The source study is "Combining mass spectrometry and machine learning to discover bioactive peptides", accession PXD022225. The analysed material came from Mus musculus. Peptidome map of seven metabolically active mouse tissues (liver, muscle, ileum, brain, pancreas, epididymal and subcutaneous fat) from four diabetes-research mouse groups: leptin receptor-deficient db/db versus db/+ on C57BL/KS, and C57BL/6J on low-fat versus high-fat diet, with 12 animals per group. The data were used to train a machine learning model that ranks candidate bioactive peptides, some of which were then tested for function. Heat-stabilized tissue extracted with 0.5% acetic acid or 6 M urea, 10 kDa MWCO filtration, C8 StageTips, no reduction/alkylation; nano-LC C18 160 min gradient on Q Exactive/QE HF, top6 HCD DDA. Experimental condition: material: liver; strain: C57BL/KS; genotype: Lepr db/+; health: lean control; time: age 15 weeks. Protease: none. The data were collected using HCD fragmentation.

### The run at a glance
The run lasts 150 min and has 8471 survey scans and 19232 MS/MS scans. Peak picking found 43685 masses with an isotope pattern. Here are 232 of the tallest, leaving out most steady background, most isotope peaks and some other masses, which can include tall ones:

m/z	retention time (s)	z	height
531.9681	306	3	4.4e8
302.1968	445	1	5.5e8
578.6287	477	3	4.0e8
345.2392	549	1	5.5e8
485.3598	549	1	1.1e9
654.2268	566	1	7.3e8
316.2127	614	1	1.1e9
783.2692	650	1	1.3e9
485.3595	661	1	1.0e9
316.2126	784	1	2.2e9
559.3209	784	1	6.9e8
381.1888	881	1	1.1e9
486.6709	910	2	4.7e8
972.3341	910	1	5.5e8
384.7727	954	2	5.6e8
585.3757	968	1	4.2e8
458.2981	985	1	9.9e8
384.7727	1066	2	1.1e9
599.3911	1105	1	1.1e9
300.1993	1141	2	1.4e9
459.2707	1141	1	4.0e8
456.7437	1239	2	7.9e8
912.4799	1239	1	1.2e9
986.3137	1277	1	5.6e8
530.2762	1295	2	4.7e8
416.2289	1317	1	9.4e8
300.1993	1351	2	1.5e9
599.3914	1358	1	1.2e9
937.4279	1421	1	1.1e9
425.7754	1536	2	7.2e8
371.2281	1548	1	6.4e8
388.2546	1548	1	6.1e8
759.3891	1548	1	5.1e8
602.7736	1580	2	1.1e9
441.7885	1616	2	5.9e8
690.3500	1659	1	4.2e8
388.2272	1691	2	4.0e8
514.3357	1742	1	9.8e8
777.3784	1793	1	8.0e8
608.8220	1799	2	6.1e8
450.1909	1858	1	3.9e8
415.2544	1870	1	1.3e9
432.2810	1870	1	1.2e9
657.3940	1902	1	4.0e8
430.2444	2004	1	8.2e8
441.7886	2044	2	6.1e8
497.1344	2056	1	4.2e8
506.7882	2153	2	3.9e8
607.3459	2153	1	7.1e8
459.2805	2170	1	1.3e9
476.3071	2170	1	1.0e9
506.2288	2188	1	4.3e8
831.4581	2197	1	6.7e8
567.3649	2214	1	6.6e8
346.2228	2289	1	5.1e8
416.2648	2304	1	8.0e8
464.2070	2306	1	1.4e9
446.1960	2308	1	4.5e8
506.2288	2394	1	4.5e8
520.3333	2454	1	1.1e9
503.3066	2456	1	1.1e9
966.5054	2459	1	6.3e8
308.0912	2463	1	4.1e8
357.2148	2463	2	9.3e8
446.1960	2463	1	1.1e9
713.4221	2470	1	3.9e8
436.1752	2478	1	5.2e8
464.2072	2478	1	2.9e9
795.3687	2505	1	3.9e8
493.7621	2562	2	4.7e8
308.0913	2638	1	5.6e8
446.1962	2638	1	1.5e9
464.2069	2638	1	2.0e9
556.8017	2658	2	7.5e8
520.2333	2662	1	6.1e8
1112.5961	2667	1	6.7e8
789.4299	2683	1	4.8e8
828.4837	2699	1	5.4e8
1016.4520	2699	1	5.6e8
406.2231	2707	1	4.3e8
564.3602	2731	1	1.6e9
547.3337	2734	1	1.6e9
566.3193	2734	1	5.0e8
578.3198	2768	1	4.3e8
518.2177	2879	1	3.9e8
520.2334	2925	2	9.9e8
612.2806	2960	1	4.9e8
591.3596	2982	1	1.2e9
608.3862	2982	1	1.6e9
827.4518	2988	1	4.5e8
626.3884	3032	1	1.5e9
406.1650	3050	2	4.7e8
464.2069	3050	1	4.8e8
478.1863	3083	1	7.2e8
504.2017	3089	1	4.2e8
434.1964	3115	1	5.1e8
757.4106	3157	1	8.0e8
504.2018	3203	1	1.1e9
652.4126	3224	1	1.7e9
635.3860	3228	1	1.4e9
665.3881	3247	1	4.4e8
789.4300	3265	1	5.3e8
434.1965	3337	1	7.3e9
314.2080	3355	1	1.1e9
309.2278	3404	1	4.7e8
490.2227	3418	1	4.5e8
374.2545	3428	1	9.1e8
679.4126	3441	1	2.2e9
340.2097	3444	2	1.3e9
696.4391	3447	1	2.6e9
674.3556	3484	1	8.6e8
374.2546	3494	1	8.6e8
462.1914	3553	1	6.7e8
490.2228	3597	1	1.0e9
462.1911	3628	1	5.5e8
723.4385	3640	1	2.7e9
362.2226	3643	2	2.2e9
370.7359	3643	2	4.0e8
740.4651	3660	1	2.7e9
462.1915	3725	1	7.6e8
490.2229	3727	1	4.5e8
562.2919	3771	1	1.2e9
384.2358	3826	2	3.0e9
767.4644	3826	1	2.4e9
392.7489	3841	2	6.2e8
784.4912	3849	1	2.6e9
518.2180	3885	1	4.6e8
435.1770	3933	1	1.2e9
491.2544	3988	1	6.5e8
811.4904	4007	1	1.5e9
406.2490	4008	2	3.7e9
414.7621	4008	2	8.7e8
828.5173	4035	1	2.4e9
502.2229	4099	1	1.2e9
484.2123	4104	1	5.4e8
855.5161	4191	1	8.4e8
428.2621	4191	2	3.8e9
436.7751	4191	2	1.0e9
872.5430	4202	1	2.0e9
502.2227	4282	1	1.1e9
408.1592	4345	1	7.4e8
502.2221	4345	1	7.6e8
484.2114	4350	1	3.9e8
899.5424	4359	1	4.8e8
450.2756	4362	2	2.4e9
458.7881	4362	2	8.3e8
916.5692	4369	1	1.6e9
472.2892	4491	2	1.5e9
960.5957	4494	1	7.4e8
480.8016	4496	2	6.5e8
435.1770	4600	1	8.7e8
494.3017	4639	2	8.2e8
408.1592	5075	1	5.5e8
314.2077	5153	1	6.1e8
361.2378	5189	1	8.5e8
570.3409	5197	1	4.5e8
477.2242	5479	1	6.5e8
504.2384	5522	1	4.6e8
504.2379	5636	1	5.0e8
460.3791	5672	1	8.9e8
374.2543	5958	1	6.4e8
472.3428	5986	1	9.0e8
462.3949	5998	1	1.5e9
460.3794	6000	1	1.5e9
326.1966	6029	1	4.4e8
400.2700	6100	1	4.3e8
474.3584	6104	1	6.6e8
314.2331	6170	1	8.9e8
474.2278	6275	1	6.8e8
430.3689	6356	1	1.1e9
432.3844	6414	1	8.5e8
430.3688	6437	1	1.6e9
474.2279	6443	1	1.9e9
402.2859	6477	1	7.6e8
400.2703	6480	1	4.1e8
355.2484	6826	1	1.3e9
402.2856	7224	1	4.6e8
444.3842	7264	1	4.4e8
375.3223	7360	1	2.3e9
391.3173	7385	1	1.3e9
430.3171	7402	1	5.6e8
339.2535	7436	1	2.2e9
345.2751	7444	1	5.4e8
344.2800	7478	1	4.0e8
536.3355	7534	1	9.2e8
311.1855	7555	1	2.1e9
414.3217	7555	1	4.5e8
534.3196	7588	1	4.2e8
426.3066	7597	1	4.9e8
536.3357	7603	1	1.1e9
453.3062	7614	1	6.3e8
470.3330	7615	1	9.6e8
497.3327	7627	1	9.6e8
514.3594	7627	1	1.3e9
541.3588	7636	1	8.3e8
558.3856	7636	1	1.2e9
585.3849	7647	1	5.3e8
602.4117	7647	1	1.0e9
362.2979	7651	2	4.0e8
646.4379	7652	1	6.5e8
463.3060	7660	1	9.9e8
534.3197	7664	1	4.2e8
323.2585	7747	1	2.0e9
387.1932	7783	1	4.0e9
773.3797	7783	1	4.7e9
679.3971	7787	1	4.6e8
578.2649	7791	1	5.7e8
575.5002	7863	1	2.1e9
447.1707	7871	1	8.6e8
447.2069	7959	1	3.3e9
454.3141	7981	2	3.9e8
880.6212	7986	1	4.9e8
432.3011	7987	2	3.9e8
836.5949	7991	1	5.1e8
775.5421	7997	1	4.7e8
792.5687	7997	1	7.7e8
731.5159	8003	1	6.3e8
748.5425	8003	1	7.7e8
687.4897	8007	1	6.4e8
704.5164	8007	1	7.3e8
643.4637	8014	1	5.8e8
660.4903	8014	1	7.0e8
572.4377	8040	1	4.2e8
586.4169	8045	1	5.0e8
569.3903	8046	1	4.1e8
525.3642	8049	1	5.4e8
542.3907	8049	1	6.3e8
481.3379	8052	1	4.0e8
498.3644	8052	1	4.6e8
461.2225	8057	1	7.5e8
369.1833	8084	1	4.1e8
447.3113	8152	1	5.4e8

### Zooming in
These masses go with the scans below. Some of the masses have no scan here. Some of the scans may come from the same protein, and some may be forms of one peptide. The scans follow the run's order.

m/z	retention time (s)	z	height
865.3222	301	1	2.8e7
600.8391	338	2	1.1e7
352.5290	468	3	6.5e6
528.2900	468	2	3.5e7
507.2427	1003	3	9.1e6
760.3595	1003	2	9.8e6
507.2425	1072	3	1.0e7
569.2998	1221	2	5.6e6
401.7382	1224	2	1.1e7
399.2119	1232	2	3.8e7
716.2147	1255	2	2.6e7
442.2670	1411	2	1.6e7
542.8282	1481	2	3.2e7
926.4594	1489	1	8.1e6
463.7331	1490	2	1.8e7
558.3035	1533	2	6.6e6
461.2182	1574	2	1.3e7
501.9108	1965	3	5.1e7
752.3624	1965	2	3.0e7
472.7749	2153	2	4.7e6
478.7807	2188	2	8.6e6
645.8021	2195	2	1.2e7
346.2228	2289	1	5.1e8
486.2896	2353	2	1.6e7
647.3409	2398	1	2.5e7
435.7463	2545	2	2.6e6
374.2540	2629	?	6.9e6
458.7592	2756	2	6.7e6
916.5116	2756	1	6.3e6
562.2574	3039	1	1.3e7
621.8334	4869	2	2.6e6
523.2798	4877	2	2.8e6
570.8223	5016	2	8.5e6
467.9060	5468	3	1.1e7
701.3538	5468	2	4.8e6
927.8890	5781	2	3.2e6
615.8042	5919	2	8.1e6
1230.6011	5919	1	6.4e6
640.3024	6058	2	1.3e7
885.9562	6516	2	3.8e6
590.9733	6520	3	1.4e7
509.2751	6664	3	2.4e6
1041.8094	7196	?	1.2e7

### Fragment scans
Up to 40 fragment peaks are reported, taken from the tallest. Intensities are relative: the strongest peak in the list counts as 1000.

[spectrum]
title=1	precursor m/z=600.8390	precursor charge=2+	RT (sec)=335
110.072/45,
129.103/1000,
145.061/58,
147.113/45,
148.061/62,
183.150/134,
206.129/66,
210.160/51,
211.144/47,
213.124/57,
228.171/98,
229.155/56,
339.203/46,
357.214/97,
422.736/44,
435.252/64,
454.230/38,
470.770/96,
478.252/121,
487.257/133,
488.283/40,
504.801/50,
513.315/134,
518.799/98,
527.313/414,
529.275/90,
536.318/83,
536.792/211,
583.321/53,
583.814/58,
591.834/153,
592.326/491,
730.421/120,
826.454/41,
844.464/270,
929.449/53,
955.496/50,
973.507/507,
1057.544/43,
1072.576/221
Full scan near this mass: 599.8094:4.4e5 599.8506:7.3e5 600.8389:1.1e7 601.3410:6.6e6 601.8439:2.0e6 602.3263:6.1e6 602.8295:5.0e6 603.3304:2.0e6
Suggested sequence: no reliable match

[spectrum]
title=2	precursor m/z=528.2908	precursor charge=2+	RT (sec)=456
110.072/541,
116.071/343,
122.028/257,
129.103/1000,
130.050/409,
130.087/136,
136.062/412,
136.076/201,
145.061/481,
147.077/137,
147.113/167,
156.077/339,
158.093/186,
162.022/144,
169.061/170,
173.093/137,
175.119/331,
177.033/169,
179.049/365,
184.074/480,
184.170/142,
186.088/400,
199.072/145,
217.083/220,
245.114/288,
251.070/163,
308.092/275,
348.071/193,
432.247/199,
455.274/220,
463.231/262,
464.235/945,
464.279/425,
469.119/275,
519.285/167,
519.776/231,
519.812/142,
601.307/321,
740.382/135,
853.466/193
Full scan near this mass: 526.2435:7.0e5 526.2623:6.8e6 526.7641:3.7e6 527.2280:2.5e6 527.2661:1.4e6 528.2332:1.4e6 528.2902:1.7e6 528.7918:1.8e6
Suggested sequence: GQLRAPSNGR
How sure: probable, 90%
Ion assignments:
- 175.119: y1
- 601.307: y6
- 186.088: b2
- 455.274: b4
- 740.382: y7-NH3
- 853.466: y8-NH3
- 169.061: b2-NH3
- 158.093: a2
- 519.285: prec-H2O²⁺
- 519.776: prec-NH3²⁺

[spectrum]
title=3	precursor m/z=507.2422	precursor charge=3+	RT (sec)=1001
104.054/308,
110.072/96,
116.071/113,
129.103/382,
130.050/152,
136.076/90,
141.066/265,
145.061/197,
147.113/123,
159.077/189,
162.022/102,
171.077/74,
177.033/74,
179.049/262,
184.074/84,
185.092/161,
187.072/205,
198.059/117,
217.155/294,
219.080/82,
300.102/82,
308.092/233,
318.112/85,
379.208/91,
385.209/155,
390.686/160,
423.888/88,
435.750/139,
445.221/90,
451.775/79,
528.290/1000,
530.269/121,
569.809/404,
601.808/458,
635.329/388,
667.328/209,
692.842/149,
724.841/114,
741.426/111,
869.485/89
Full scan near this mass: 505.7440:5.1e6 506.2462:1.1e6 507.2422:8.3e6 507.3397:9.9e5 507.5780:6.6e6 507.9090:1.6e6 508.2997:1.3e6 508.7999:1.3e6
Suggested sequence: ADMM(ox)GQLRAPSNGR
How sure: confident, 99%
Ion assignments:
- 530.269: y5
- 379.208: y7²⁺
- 435.750: y8²⁺
- 528.290: y10²⁺
- 601.808: y11²⁺
- 667.328: y12²⁺
- 445.221: y12³⁺
- 724.841: y13²⁺
- 187.072: b2
- 318.112: b3
- 569.809: y11-CH4SO²⁺
- 635.329: y12-CH4SO²⁺
- 692.842: y13-CH4SO²⁺
- 300.102: b3-H2O
- 159.077: a2
- 104.054: imm. M

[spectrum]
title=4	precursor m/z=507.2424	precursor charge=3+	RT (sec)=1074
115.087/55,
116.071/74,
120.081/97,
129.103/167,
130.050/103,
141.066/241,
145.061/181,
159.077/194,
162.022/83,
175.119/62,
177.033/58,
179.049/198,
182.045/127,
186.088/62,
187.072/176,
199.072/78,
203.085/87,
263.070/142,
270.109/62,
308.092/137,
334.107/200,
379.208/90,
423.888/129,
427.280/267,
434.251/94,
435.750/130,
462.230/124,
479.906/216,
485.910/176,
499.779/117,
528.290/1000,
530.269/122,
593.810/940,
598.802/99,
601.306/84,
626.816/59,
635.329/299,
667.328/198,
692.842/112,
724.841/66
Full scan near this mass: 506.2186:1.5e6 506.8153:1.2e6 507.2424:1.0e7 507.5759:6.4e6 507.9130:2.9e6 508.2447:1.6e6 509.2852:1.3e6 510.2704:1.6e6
The same precursor as scan 3. A modification may sit on another residue here, which would move the fragments between the two sites. Recurring here: that scan's b2, y5, y7²⁺, y8²⁺, y10²⁺, y12²⁺ and y13²⁺.
Suggested sequence: ADM(ox)MGQLRAPSNGR
How sure: confident, 99%
Ion assignments:
- 175.119: y1
- 530.269: y5
- 601.306: y6
- 379.208: y7²⁺
- 435.750: y8²⁺
- 499.779: y9²⁺
- 528.290: y10²⁺
- 593.810: y11²⁺
- 667.328: y12²⁺
- 724.841: y13²⁺
- 187.072: b2
- 334.107: b3
- 635.329: y12-CH4SO²⁺
- 692.842: y13-CH4SO²⁺
- 270.109: b3-CH4SO
- 159.077: a2
- 485.910: prec-CH4SO³⁺
- 186.088: int(GQ)
- 263.070: int(DM(ox))

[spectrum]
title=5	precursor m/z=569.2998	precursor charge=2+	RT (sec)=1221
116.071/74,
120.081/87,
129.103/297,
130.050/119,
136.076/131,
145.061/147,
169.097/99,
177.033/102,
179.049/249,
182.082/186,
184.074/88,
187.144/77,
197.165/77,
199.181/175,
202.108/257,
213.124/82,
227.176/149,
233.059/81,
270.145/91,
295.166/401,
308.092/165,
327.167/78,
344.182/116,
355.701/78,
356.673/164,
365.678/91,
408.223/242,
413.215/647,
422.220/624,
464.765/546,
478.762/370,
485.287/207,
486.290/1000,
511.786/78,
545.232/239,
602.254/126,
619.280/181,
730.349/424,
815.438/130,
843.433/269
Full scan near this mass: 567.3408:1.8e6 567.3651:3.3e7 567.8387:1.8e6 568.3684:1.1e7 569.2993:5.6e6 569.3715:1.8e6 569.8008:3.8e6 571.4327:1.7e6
Suggested sequence: DRTGDGKILY
How sure: confident, 99%
Ion assignments:
- 182.082: y1
- 295.166: y2
- 511.786: y9²⁺
- 545.232: b5
- 602.254: b6
- 730.349: b7
- 365.678: b7²⁺
- 843.433: b8
- 422.220: b8²⁺
- 478.762: b9²⁺
- 356.673: b7-H2O²⁺
- 413.215: b8-H2O²⁺
- 815.438: a8
- 199.181: int(IL-CO)
- 227.176: int(IL)
- 136.076: imm. Y

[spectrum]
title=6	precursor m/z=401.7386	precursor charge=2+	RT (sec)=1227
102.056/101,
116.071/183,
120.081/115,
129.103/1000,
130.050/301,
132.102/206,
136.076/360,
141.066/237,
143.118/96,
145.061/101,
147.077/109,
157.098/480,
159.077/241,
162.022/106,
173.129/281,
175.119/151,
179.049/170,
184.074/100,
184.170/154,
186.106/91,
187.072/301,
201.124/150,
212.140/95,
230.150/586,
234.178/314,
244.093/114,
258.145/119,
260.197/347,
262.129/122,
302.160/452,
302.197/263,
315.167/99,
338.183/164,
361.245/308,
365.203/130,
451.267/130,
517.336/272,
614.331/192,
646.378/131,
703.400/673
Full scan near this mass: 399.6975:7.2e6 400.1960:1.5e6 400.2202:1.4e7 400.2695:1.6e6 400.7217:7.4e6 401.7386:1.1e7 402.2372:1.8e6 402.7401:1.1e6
Suggested sequence: VGEGVTKL
How sure: confident, 98%
Ion assignments:
- 132.102: y1
- 260.197: y2
- 361.245: y3
- 517.336: y5
- 646.378: y6
- 703.400: y7
- 157.098: b2
- 129.103: a2
- 258.145: a3
- 244.093: int(GEG)
- 102.056: imm. E

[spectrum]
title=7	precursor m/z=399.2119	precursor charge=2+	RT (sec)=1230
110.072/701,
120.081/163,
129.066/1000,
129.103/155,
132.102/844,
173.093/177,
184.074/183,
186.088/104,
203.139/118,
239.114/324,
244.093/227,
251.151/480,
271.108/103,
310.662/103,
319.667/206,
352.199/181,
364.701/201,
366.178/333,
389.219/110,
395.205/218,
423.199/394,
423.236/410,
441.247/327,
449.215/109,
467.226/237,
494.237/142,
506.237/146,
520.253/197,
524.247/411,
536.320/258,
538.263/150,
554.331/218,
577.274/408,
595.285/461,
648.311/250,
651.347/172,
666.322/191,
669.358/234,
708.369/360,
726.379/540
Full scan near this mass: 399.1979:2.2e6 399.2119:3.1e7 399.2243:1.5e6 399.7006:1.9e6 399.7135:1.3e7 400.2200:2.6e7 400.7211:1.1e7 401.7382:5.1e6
Suggested sequence: AGDLHTAL
How sure: confident, 99%
Ion assignments:
- 132.102: y1
- 203.139: y2
- 441.247: y4
- 554.331: y5
- 669.358: y6
- 726.379: y7
- 129.066: b2
- 244.093: b3
- 494.237: b5
- 595.285: b6
- 666.322: b7
- 423.236: y4-H2O
- 536.320: y5-H2O
- 651.347: y6-H2O
- 708.369: y7-H2O
- 577.274: b6-H2O
- 648.311: b7-H2O
- 173.093: int(TA)
- 239.114: int(HT)
- 251.151: int(LH)
- 352.199: int(LHT)
- 366.178: int(DLH)
- 423.199: int(GDLH)
- 467.226: int(DLHT)
- 110.072: imm. H

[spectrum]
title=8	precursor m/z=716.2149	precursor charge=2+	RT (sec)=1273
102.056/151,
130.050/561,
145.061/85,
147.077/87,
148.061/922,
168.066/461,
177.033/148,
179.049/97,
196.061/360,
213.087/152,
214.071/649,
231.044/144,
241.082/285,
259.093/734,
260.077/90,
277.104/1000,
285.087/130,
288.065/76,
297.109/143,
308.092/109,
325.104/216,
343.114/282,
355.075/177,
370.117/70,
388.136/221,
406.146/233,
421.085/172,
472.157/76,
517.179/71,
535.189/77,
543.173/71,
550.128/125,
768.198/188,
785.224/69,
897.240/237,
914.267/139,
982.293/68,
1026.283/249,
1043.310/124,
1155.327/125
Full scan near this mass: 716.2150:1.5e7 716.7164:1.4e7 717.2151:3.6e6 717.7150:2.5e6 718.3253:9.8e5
Suggested sequence: unassigned

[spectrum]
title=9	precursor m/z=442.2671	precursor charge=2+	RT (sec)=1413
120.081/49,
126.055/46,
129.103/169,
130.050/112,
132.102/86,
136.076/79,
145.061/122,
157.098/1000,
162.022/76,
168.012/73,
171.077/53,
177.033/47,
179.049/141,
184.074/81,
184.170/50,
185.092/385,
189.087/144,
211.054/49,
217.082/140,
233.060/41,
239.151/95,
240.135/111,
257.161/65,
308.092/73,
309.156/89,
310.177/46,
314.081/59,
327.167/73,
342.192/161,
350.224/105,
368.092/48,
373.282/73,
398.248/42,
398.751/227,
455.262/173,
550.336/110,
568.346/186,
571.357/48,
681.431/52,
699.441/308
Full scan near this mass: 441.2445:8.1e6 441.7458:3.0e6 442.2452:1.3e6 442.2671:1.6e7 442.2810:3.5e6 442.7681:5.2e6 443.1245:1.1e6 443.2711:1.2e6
Suggested sequence: SPPTQKLL
How sure: probable, 95%
Ion assignments:
- 132.102: y1
- 373.282: y3
- 699.441: y6
- 350.224: y6²⁺
- 398.751: y7²⁺
- 185.092: b2
- 681.431: y6-H2O
- 157.098: a2
- 257.161: int(QK)
- 309.156: int(PTQ-H2O)
- 327.167: int(PTQ)
- 455.262: int(PTQK)
- 568.346: int(PTQKL)

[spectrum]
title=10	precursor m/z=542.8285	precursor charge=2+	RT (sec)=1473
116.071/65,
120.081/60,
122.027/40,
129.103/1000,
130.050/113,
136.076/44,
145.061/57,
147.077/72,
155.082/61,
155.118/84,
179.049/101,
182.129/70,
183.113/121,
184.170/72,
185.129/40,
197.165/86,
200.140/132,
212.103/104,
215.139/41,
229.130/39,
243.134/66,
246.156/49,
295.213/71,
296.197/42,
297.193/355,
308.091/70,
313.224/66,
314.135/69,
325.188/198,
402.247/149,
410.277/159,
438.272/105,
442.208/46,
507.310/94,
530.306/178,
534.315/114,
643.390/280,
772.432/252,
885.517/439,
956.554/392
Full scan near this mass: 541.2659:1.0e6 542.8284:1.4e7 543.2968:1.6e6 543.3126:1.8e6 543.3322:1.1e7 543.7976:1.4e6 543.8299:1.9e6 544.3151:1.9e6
Suggested sequence: KALELQGVRA
How sure: confident, 99%
Ion assignments:
- 246.156: y2
- 402.247: y4
- 530.306: y5
- 643.390: y6
- 772.432: y7
- 885.517: y8
- 956.554: y9
- 200.140: b2
- 313.224: b3
- 229.130: y2-NH3
- 182.129: b2-H2O
- 183.113: b2-NH3
- 295.213: b3-H2O
- 296.197: b3-NH3
- 534.315: prec-NH3²⁺
- 185.129: int(AL)
- 215.139: int(LE-CO)
- 243.134: int(LE)

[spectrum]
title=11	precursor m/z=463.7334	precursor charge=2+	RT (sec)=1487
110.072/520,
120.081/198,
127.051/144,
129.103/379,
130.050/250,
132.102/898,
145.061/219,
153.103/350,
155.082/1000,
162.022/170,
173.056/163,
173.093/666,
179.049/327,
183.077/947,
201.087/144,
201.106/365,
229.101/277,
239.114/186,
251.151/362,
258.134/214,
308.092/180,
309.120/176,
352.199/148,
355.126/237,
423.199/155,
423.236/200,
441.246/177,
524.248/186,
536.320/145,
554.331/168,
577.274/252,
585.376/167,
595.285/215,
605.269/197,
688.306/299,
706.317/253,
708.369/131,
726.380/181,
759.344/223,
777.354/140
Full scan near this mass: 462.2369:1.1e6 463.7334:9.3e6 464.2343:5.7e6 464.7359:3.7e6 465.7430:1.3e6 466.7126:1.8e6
Compared with scan 7, this peptide measures about 129.04 Da heavier. The peaks in common include scan 7's y1, y4, y5 and y7.
Suggested sequence: EAGDLHTAL
How sure: confident, 99%
Ion assignments:
- 132.102: y1
- 441.246: y4
- 554.331: y5
- 726.380: y7
- 201.087: b2
- 423.236: y4-H2O
- 536.320: y5-H2O
- 708.369: y7-H2O
- 183.077: b2-H2O
- 355.126: b4-H2O
- 605.269: b6-H2O
- 706.317: b7-H2O
- 777.354: b8-H2O
- 173.093: a2
- 145.061: int(GD-CO)
- 173.056: int(GD)
- 239.114: int(HT)
- 251.151: int(LH)
- 352.199: int(LHT)
- 423.199: int(GDLH)
- 110.072: imm. H

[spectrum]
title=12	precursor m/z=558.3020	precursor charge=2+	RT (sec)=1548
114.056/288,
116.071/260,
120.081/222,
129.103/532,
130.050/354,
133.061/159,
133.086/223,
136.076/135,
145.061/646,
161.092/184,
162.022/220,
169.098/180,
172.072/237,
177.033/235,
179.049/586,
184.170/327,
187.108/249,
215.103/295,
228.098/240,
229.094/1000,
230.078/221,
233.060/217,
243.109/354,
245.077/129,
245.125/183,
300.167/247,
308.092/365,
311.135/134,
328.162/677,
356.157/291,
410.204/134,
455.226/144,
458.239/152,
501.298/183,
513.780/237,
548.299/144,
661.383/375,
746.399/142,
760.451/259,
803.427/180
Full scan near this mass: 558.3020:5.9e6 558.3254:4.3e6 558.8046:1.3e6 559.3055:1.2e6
Suggested sequence: (ac)-ANQVIRCKAA
How sure: confident, 99%
Ion assignments:
- 161.092: y2
- 548.299: y5
- 661.383: y6
- 760.451: y7
- 114.056: b1
- 228.098: b2
- 356.157: b3
- 455.226: b4
- 513.780: b9²⁺
- 328.162: a3
- 501.298: int(IRCK)

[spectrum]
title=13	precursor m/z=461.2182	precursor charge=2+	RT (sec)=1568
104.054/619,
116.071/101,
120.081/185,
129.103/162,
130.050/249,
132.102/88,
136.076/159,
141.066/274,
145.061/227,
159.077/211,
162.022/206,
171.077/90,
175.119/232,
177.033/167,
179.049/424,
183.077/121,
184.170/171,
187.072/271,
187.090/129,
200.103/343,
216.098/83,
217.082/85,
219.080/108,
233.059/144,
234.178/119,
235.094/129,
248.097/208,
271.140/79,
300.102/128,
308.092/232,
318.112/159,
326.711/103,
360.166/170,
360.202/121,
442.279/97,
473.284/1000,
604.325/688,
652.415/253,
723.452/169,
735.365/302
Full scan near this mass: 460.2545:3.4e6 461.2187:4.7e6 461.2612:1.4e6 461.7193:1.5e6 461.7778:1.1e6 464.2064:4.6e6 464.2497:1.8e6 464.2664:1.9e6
Suggested sequence: ADMMGQLR
How sure: confident, 98%
Ion assignments:
- 175.119: y1
- 473.284: y4
- 604.325: y5
- 735.365: y6
- 187.072: b2
- 318.112: b3
- 300.102: b3-H2O
- 159.077: a2
- 104.054: imm. M

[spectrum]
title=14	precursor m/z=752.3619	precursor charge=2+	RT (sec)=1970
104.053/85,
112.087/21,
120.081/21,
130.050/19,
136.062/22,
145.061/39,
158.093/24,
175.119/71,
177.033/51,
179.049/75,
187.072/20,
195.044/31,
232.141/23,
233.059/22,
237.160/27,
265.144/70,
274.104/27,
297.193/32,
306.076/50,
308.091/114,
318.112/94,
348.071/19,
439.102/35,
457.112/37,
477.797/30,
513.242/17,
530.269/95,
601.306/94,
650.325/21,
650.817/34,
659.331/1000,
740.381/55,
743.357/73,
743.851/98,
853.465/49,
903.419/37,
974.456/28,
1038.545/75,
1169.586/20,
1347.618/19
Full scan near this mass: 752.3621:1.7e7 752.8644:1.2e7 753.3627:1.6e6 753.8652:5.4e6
Compared with scan 3, this peptide measures about 16.00 Da lighter. Shared peaks include that scan's b2, b3 and y5. Shifted by that mass, divided by the ion's charge: scan 3's y12²⁺ to 659.331.
Suggested sequence: ADMMGQLRAPSNGR
How sure: probable, 90%
Ion assignments:
- 175.119: y1
- 232.141: y2
- 530.269: y5
- 601.306: y6
- 659.331: y12²⁺
- 187.072: b2
- 318.112: b3
- 903.419: b8
- 974.456: b9
- 158.093: y1-NH3
- 513.242: y5-NH3
- 740.381: y7-NH3
- 853.465: y8-NH3
- 1038.545: y10-NH3
- 1169.586: y11-NH3
- 650.325: y12-H2O²⁺
- 650.817: y12-NH3²⁺
- 743.357: prec-H2O²⁺
- 743.851: prec-NH3²⁺
- 104.053: imm. M
- 112.087: imm. R-NH3

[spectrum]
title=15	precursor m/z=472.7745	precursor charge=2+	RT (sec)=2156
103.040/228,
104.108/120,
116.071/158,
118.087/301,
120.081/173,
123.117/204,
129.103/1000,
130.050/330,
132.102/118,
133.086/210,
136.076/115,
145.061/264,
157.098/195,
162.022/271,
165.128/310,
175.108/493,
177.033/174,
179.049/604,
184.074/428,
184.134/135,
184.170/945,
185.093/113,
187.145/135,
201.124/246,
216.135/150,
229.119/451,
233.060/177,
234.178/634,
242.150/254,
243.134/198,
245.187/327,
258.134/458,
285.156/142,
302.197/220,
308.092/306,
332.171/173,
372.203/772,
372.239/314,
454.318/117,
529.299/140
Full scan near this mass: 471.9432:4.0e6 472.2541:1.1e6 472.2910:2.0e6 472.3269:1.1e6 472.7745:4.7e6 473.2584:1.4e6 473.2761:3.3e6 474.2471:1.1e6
Suggested sequence: SKALELQGV
How sure: probable, 90%
Ion assignments:
- 118.087: y1
- 175.108: y2
- 216.135: b2
- 529.299: b5
- 157.098: y2-H2O
- 285.156: y3-H2O

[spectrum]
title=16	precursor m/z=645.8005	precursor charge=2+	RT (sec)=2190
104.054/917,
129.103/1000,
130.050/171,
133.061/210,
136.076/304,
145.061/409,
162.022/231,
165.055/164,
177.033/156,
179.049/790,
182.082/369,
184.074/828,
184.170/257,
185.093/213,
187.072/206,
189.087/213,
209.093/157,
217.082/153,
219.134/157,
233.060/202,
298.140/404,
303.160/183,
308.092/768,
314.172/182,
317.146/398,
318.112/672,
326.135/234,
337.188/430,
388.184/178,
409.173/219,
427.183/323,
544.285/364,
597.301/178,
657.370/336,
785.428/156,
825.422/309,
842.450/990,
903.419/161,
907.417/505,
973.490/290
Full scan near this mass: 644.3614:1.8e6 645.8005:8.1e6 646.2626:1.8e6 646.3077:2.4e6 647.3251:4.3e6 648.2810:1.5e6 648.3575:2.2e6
Against scan 14, this peptide measures about 213.12 Da lighter. Recurring here: scan 14's b2, b3 and b8. Shifted by that mass: that scan's y5 to 317.146 (y3 here), y6 to 388.184 (y4 here).
Suggested sequence: ADMMGQLRAPSN
How sure: confident, 99%
Ion assignments:
- 133.061: y1
- 317.146: y3
- 388.184: y4
- 544.285: y5
- 657.370: y6
- 785.428: y7
- 842.450: y8
- 973.490: y9
- 187.072: b2
- 318.112: b3
- 903.419: b8
- 825.422: y8-NH3
- 104.054: imm. M

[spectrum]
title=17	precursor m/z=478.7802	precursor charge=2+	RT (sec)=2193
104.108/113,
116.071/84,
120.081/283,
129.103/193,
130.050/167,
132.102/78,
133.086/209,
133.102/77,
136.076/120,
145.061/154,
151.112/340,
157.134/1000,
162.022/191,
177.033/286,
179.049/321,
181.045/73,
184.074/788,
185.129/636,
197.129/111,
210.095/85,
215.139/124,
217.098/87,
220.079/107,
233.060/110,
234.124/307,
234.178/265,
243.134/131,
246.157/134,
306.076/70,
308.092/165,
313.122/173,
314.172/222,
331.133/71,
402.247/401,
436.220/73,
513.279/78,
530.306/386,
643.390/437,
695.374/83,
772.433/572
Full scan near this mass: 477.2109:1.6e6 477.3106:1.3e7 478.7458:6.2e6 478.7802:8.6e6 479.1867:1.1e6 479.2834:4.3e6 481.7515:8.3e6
Against scan 10, the neutral mass is about 128.10 Da lighter. Recurring here: that scan's y2, y4, y5, y6 and y7. Shifted by that mass: that scan's b3 to 185.129 (b2 here).
Suggested sequence: ALELQGVRA
How sure: probable, 95%
Ion assignments:
- 246.157: y2
- 402.247: y4
- 530.306: y5
- 643.390: y6
- 772.433: y7
- 185.129: b2
- 314.172: b3
- 513.279: y5-NH3
- 157.134: a2
- 215.139: int(LE-CO)
- 243.134: int(LE)

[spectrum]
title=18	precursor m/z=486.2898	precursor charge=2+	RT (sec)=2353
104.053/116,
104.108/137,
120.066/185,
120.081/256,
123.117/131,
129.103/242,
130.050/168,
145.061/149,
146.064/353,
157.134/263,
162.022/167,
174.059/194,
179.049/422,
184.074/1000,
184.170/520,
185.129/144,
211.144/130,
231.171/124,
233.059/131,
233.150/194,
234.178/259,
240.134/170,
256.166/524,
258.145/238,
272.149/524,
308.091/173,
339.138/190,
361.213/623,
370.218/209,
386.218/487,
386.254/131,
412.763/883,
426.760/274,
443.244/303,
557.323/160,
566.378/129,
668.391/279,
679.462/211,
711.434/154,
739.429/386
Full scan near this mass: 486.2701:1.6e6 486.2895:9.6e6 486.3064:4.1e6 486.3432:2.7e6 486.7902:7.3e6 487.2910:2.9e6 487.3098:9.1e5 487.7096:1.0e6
Suggested sequence: (ac)-MLRPKALT
How sure: confident, 99%
Ion assignments:
- 120.066: y1
- 233.150: y2
- 174.059: b1
- 443.244: b3
- 668.391: b5
- 739.429: b6
- 370.218: b6²⁺
- 426.760: b7²⁺
- 256.166: y5-H2O²⁺
- 361.213: b6-H2O²⁺
- 146.064: a1
- 711.434: a6
- 104.053: imm. M

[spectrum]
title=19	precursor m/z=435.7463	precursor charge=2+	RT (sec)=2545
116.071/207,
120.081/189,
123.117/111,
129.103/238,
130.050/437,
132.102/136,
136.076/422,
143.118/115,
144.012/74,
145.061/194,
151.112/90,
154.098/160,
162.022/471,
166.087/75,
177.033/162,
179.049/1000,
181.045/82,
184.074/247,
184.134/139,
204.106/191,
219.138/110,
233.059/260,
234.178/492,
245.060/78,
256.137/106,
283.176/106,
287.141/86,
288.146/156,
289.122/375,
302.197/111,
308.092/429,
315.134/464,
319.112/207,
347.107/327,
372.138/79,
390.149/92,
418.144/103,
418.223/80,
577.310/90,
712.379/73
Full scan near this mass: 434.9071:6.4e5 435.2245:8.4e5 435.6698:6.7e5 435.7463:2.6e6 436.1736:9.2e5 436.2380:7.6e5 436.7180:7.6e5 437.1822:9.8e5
Suggested sequence: no peptide assigned

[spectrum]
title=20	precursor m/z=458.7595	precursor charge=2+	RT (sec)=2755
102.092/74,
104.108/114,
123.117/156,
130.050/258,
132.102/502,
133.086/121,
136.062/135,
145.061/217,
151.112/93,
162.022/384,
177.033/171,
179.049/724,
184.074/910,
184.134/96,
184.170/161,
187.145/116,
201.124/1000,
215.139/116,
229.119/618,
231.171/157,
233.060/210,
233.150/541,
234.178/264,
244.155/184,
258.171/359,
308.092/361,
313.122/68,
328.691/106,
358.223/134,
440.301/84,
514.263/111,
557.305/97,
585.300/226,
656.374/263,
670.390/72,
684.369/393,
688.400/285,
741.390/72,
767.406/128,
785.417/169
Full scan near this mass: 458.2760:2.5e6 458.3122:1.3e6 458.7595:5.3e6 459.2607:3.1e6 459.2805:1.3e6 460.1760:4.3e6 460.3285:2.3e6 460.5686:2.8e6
Suggested sequence: DLERAVTL
How sure: probable, 90%
Ion assignments:
- 132.102: y1
- 233.150: y2
- 688.400: y6
- 229.119: b2
- 514.263: b4
- 585.300: b5
- 684.369: b6
- 785.417: b7
- 215.139: y2-H2O
- 670.390: y6-H2O
- 767.406: b7-H2O
- 201.124: a2
- 557.305: a5
- 656.374: a6

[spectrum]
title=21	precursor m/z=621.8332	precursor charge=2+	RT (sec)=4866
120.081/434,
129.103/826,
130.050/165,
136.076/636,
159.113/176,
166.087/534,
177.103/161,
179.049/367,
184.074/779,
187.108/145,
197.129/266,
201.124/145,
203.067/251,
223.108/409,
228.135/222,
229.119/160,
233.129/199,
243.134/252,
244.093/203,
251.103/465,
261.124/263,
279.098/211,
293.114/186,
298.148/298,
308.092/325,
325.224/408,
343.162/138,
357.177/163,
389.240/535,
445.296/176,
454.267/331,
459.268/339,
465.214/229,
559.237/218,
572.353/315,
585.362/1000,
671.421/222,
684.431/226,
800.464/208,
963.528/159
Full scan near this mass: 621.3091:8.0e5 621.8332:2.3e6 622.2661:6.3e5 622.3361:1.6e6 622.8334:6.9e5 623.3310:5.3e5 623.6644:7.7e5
Suggested sequence: SDLNEVPVKEL
How sure: probable, 90%
Ion assignments:
- 389.240: y3
- 585.362: y5
- 684.431: y6
- 203.067: b2
- 559.237: b5
- 243.134: y2-H2O

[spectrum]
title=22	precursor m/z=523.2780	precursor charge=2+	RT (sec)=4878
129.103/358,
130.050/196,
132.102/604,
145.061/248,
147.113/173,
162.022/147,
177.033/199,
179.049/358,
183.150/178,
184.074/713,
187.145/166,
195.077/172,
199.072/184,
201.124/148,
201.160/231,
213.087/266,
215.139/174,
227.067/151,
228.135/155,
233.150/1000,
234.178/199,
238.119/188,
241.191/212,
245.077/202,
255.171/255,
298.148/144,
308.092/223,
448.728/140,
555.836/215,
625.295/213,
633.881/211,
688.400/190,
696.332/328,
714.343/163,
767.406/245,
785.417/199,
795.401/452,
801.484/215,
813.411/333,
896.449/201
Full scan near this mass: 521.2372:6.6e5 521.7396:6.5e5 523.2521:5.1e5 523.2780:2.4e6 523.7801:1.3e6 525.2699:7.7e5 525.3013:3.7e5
Against scan 20, the neutral mass is about 129.04 Da heavier. Shared peaks include that scan's y1, y2 and y6. Moved by the same mass: scan 20's b5 to 714.343 (b6 here), b6 to 813.411 (b7 here).
Suggested sequence: EDLERAVTL
How sure: probable, 90%
Ion assignments:
- 132.102: y1
- 233.150: y2
- 688.400: y6
- 801.484: y7
- 245.077: b2
- 714.343: b6
- 813.411: b7
- 215.139: y2-H2O
- 227.067: b2-H2O
- 625.295: b5-H2O
- 696.332: b6-H2O
- 795.401: b7-H2O
- 896.449: b8-H2O
- 448.728: b8-H2O²⁺
- 785.417: a7
- 201.124: int(VT)

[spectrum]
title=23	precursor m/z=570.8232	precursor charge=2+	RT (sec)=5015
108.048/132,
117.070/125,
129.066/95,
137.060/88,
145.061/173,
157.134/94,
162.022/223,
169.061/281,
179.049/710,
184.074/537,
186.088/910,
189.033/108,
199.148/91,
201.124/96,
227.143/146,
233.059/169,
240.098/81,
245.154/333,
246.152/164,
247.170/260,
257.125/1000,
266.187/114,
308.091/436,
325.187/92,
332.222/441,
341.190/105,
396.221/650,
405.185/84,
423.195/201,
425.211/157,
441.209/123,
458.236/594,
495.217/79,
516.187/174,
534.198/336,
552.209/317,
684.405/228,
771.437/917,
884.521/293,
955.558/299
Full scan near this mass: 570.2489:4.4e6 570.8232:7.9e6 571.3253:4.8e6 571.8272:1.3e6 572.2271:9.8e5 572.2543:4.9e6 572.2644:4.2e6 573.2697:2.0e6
Suggested sequence: GQAISLLPDRA
How sure: confident, 99%
Ion assignments:
- 458.236: y4
- 684.405: y6
- 771.437: y7
- 884.521: y8
- 955.558: y9
- 186.088: b2
- 257.125: b3
- 441.209: y4-NH3
- 169.061: b2-NH3
- 240.098: b3-NH3
- 201.124: int(IS)

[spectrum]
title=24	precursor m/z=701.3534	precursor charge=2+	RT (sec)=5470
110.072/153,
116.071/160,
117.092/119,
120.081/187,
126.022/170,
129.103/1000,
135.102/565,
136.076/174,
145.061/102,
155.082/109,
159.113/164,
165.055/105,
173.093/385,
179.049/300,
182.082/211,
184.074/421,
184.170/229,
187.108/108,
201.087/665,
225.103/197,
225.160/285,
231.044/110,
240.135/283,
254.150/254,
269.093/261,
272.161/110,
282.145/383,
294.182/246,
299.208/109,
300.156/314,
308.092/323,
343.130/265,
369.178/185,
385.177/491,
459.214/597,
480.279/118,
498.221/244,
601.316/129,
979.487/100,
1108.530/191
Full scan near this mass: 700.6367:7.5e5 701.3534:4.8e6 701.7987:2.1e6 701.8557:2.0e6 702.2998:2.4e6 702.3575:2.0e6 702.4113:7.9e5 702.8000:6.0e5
Suggested sequence: AEAGDLHTALEKF
How sure: probable, 90%
Ion assignments:
- 294.182: y2
- 601.316: y11²⁺
- 201.087: b2
- 979.487: b10
- 1108.530: b11
- 173.093: a2
- 110.072: imm. H
- 120.081: imm. F

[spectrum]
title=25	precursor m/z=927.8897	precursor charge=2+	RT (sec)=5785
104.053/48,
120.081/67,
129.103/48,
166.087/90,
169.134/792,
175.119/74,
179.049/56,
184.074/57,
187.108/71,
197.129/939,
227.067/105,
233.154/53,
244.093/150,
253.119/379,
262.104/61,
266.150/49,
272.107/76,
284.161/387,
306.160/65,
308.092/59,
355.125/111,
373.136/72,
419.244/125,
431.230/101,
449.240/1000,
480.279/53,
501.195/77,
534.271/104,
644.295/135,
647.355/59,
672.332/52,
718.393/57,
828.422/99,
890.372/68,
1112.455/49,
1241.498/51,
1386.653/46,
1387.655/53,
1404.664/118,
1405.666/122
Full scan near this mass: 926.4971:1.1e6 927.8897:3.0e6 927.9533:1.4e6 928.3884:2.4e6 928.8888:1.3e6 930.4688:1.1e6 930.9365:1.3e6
Suggested sequence: unidentified

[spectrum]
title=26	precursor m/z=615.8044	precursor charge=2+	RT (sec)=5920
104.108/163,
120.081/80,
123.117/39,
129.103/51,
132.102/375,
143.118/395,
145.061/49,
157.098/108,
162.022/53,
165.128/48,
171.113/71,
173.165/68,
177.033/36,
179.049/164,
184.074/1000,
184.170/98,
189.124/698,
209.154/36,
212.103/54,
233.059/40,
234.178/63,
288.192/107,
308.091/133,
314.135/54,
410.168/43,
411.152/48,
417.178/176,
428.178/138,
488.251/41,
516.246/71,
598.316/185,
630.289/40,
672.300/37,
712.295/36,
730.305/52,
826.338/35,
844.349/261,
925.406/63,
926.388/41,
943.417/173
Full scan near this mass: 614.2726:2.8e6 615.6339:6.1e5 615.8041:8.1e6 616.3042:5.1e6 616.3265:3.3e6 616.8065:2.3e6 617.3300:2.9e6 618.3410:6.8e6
Suggested sequence: NPDTPFGDVVGL
How sure: confident, 99%
Ion assignments:
- 132.102: y1
- 189.124: y2
- 288.192: y3
- 212.103: b2
- 428.178: b4
- 672.300: b6
- 844.349: b8
- 943.417: b9
- 171.113: y2-H2O
- 410.168: b4-H2O
- 411.152: b4-NH3
- 712.295: b7-NH3
- 826.338: b8-H2O
- 925.406: b9-H2O
- 926.388: b9-NH3
- 129.103: int(VG-CO)
- 157.098: int(VG)
- 314.135: int(PDT)
- 417.178: int(PFGD)
- 516.246: int(PFGDV)
- 120.081: imm. F

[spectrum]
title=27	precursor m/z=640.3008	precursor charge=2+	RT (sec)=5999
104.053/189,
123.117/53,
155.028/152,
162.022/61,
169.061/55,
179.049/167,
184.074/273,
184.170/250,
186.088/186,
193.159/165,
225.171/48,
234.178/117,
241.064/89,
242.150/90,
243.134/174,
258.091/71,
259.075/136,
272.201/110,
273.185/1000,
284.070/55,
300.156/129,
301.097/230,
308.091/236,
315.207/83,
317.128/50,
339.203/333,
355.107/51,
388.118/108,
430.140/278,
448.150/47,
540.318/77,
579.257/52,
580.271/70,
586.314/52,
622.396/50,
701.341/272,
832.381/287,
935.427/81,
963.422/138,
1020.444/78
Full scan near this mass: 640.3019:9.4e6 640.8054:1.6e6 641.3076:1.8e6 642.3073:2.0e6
Suggested sequence: NRMLADMMGQL
How sure: confident, 99%
Ion assignments:
- 586.314: b5
- 701.341: b6
- 832.381: b7
- 963.422: b8
- 1020.444: b9
- 242.150: y2-H2O
- 243.134: y2-NH3
- 300.156: y3-NH3
- 935.427: a8
- 317.128: int(MGQ)
- 104.053: imm. M

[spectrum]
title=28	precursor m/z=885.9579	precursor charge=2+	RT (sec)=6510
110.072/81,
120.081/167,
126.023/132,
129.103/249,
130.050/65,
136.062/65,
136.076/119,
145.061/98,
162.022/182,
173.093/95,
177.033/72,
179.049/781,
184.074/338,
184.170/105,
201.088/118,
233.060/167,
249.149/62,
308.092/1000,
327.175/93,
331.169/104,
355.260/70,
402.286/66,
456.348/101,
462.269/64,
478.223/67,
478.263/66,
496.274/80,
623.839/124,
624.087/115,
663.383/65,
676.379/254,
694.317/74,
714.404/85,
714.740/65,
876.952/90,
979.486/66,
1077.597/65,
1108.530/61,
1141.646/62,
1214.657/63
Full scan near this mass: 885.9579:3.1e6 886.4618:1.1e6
Compared with scan 24, the neutral mass is about 369.21 Da heavier. Shared peaks include that scan's b2, b10 and b11. Shifted by that mass: scan 24's y2 to 663.383 (y6 here).
Suggested sequence: AEAGDLHTALEKFGQAI
How sure: probable, 90%
Ion assignments:
- 663.383: y6
- 1077.597: y10
- 1214.657: y11
- 201.088: b2
- 694.317: b7
- 979.486: b10
- 1108.530: b11
- 173.093: a2
- 876.952: prec-H2O²⁺
- 110.072: imm. H
- 120.081: imm. F

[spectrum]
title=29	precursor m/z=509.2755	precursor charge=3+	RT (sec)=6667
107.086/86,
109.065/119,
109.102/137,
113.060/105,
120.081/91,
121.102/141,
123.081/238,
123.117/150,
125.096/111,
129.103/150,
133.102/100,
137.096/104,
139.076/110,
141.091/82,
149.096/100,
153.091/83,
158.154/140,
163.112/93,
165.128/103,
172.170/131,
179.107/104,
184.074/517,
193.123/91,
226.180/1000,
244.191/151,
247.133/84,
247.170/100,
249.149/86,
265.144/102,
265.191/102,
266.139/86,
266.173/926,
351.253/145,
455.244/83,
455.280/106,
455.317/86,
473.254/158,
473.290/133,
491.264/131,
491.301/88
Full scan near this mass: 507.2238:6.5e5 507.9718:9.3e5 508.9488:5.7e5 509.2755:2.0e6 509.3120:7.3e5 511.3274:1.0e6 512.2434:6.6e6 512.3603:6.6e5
Suggested sequence: no confident match

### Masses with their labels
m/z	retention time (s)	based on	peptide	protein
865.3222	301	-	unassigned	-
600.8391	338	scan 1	unassigned	-
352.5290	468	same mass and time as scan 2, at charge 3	GQLRAPSNGR	Ttc36
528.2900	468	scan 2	GQLRAPSNGR	Ttc36
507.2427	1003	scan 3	ADMM(ox)GQLRAPSNGR	Ttc36
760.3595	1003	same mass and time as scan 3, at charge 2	ADMM(ox)GQLRAPSNGR	Ttc36
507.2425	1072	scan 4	ADM(ox)MGQLRAPSNGR	Ttc36
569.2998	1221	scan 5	DRTGDGKILY	Myl6
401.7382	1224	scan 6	VGEGVTKL	Adh5
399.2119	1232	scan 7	AGDLHTAL	Ttc36
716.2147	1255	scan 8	unassigned	-
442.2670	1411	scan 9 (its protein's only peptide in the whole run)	SPPTQKLL	Gba1 (rests on one peptide)
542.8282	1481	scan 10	KALELQGVRA	Ttc36
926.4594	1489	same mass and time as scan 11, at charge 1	EAGDLHTAL	Ttc36
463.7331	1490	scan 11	EAGDLHTAL	Ttc36
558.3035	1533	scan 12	(ac)-ANQVIRCKAA	Adh5
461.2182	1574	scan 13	ADMMGQLR	Ttc36
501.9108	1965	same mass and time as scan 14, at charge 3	ADMMGQLRAPSNGR	Ttc36
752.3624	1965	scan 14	ADMMGQLRAPSNGR	Ttc36
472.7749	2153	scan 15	SKALELQGV	Ttc36
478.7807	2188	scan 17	ALELQGVRA	Ttc36
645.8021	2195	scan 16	ADMMGQLRAPSN	Ttc36
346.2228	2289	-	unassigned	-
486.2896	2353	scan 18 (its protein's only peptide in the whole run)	(ac)-MLRPKALT	Lamtor2 (rests on one peptide)
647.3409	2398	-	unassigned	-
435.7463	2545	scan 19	unassigned	-
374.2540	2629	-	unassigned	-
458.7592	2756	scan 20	DLERAVTL	Ttc36
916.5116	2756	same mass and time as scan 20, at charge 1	DLERAVTL	Ttc36
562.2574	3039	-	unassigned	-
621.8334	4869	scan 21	SDLNEVPVKEL	Lrrc59
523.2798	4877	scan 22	EDLERAVTL	Ttc36
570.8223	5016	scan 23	GQAISLLPDRA	Ttc36
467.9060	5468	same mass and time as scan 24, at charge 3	AEAGDLHTALEKF	Ttc36
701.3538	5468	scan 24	AEAGDLHTALEKF	Ttc36
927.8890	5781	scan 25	unassigned	-
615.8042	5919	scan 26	NPDTPFGDVVGL	Ttc36
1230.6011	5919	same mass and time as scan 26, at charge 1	NPDTPFGDVVGL	Ttc36
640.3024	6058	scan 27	NRMLADMMGQL	Ttc36
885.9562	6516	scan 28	AEAGDLHTALEKFGQAI	Ttc36
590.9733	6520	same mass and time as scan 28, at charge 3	AEAGDLHTALEKFGQAI	Ttc36
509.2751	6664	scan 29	unassigned	-
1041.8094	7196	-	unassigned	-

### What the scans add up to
- Scans 2, 3, 4, 7, 10, 11, 13, 14, 15, 16, 17, 20, 22, 23, 24, 26, 27 and 28: 16 peptides of Tetratricopeptide repeat protein 36 (Ttc36, Q8VBW8). These scans cover residues 15-26, 48-82, 103-111 and 169-186 of its 186 residues.
- Scans 6 and 12: 2 peptides of Alcohol dehydrogenase class-3 (Adh5, P28474). These scans cover residues 2-11 and 76-83 of its 374 residues.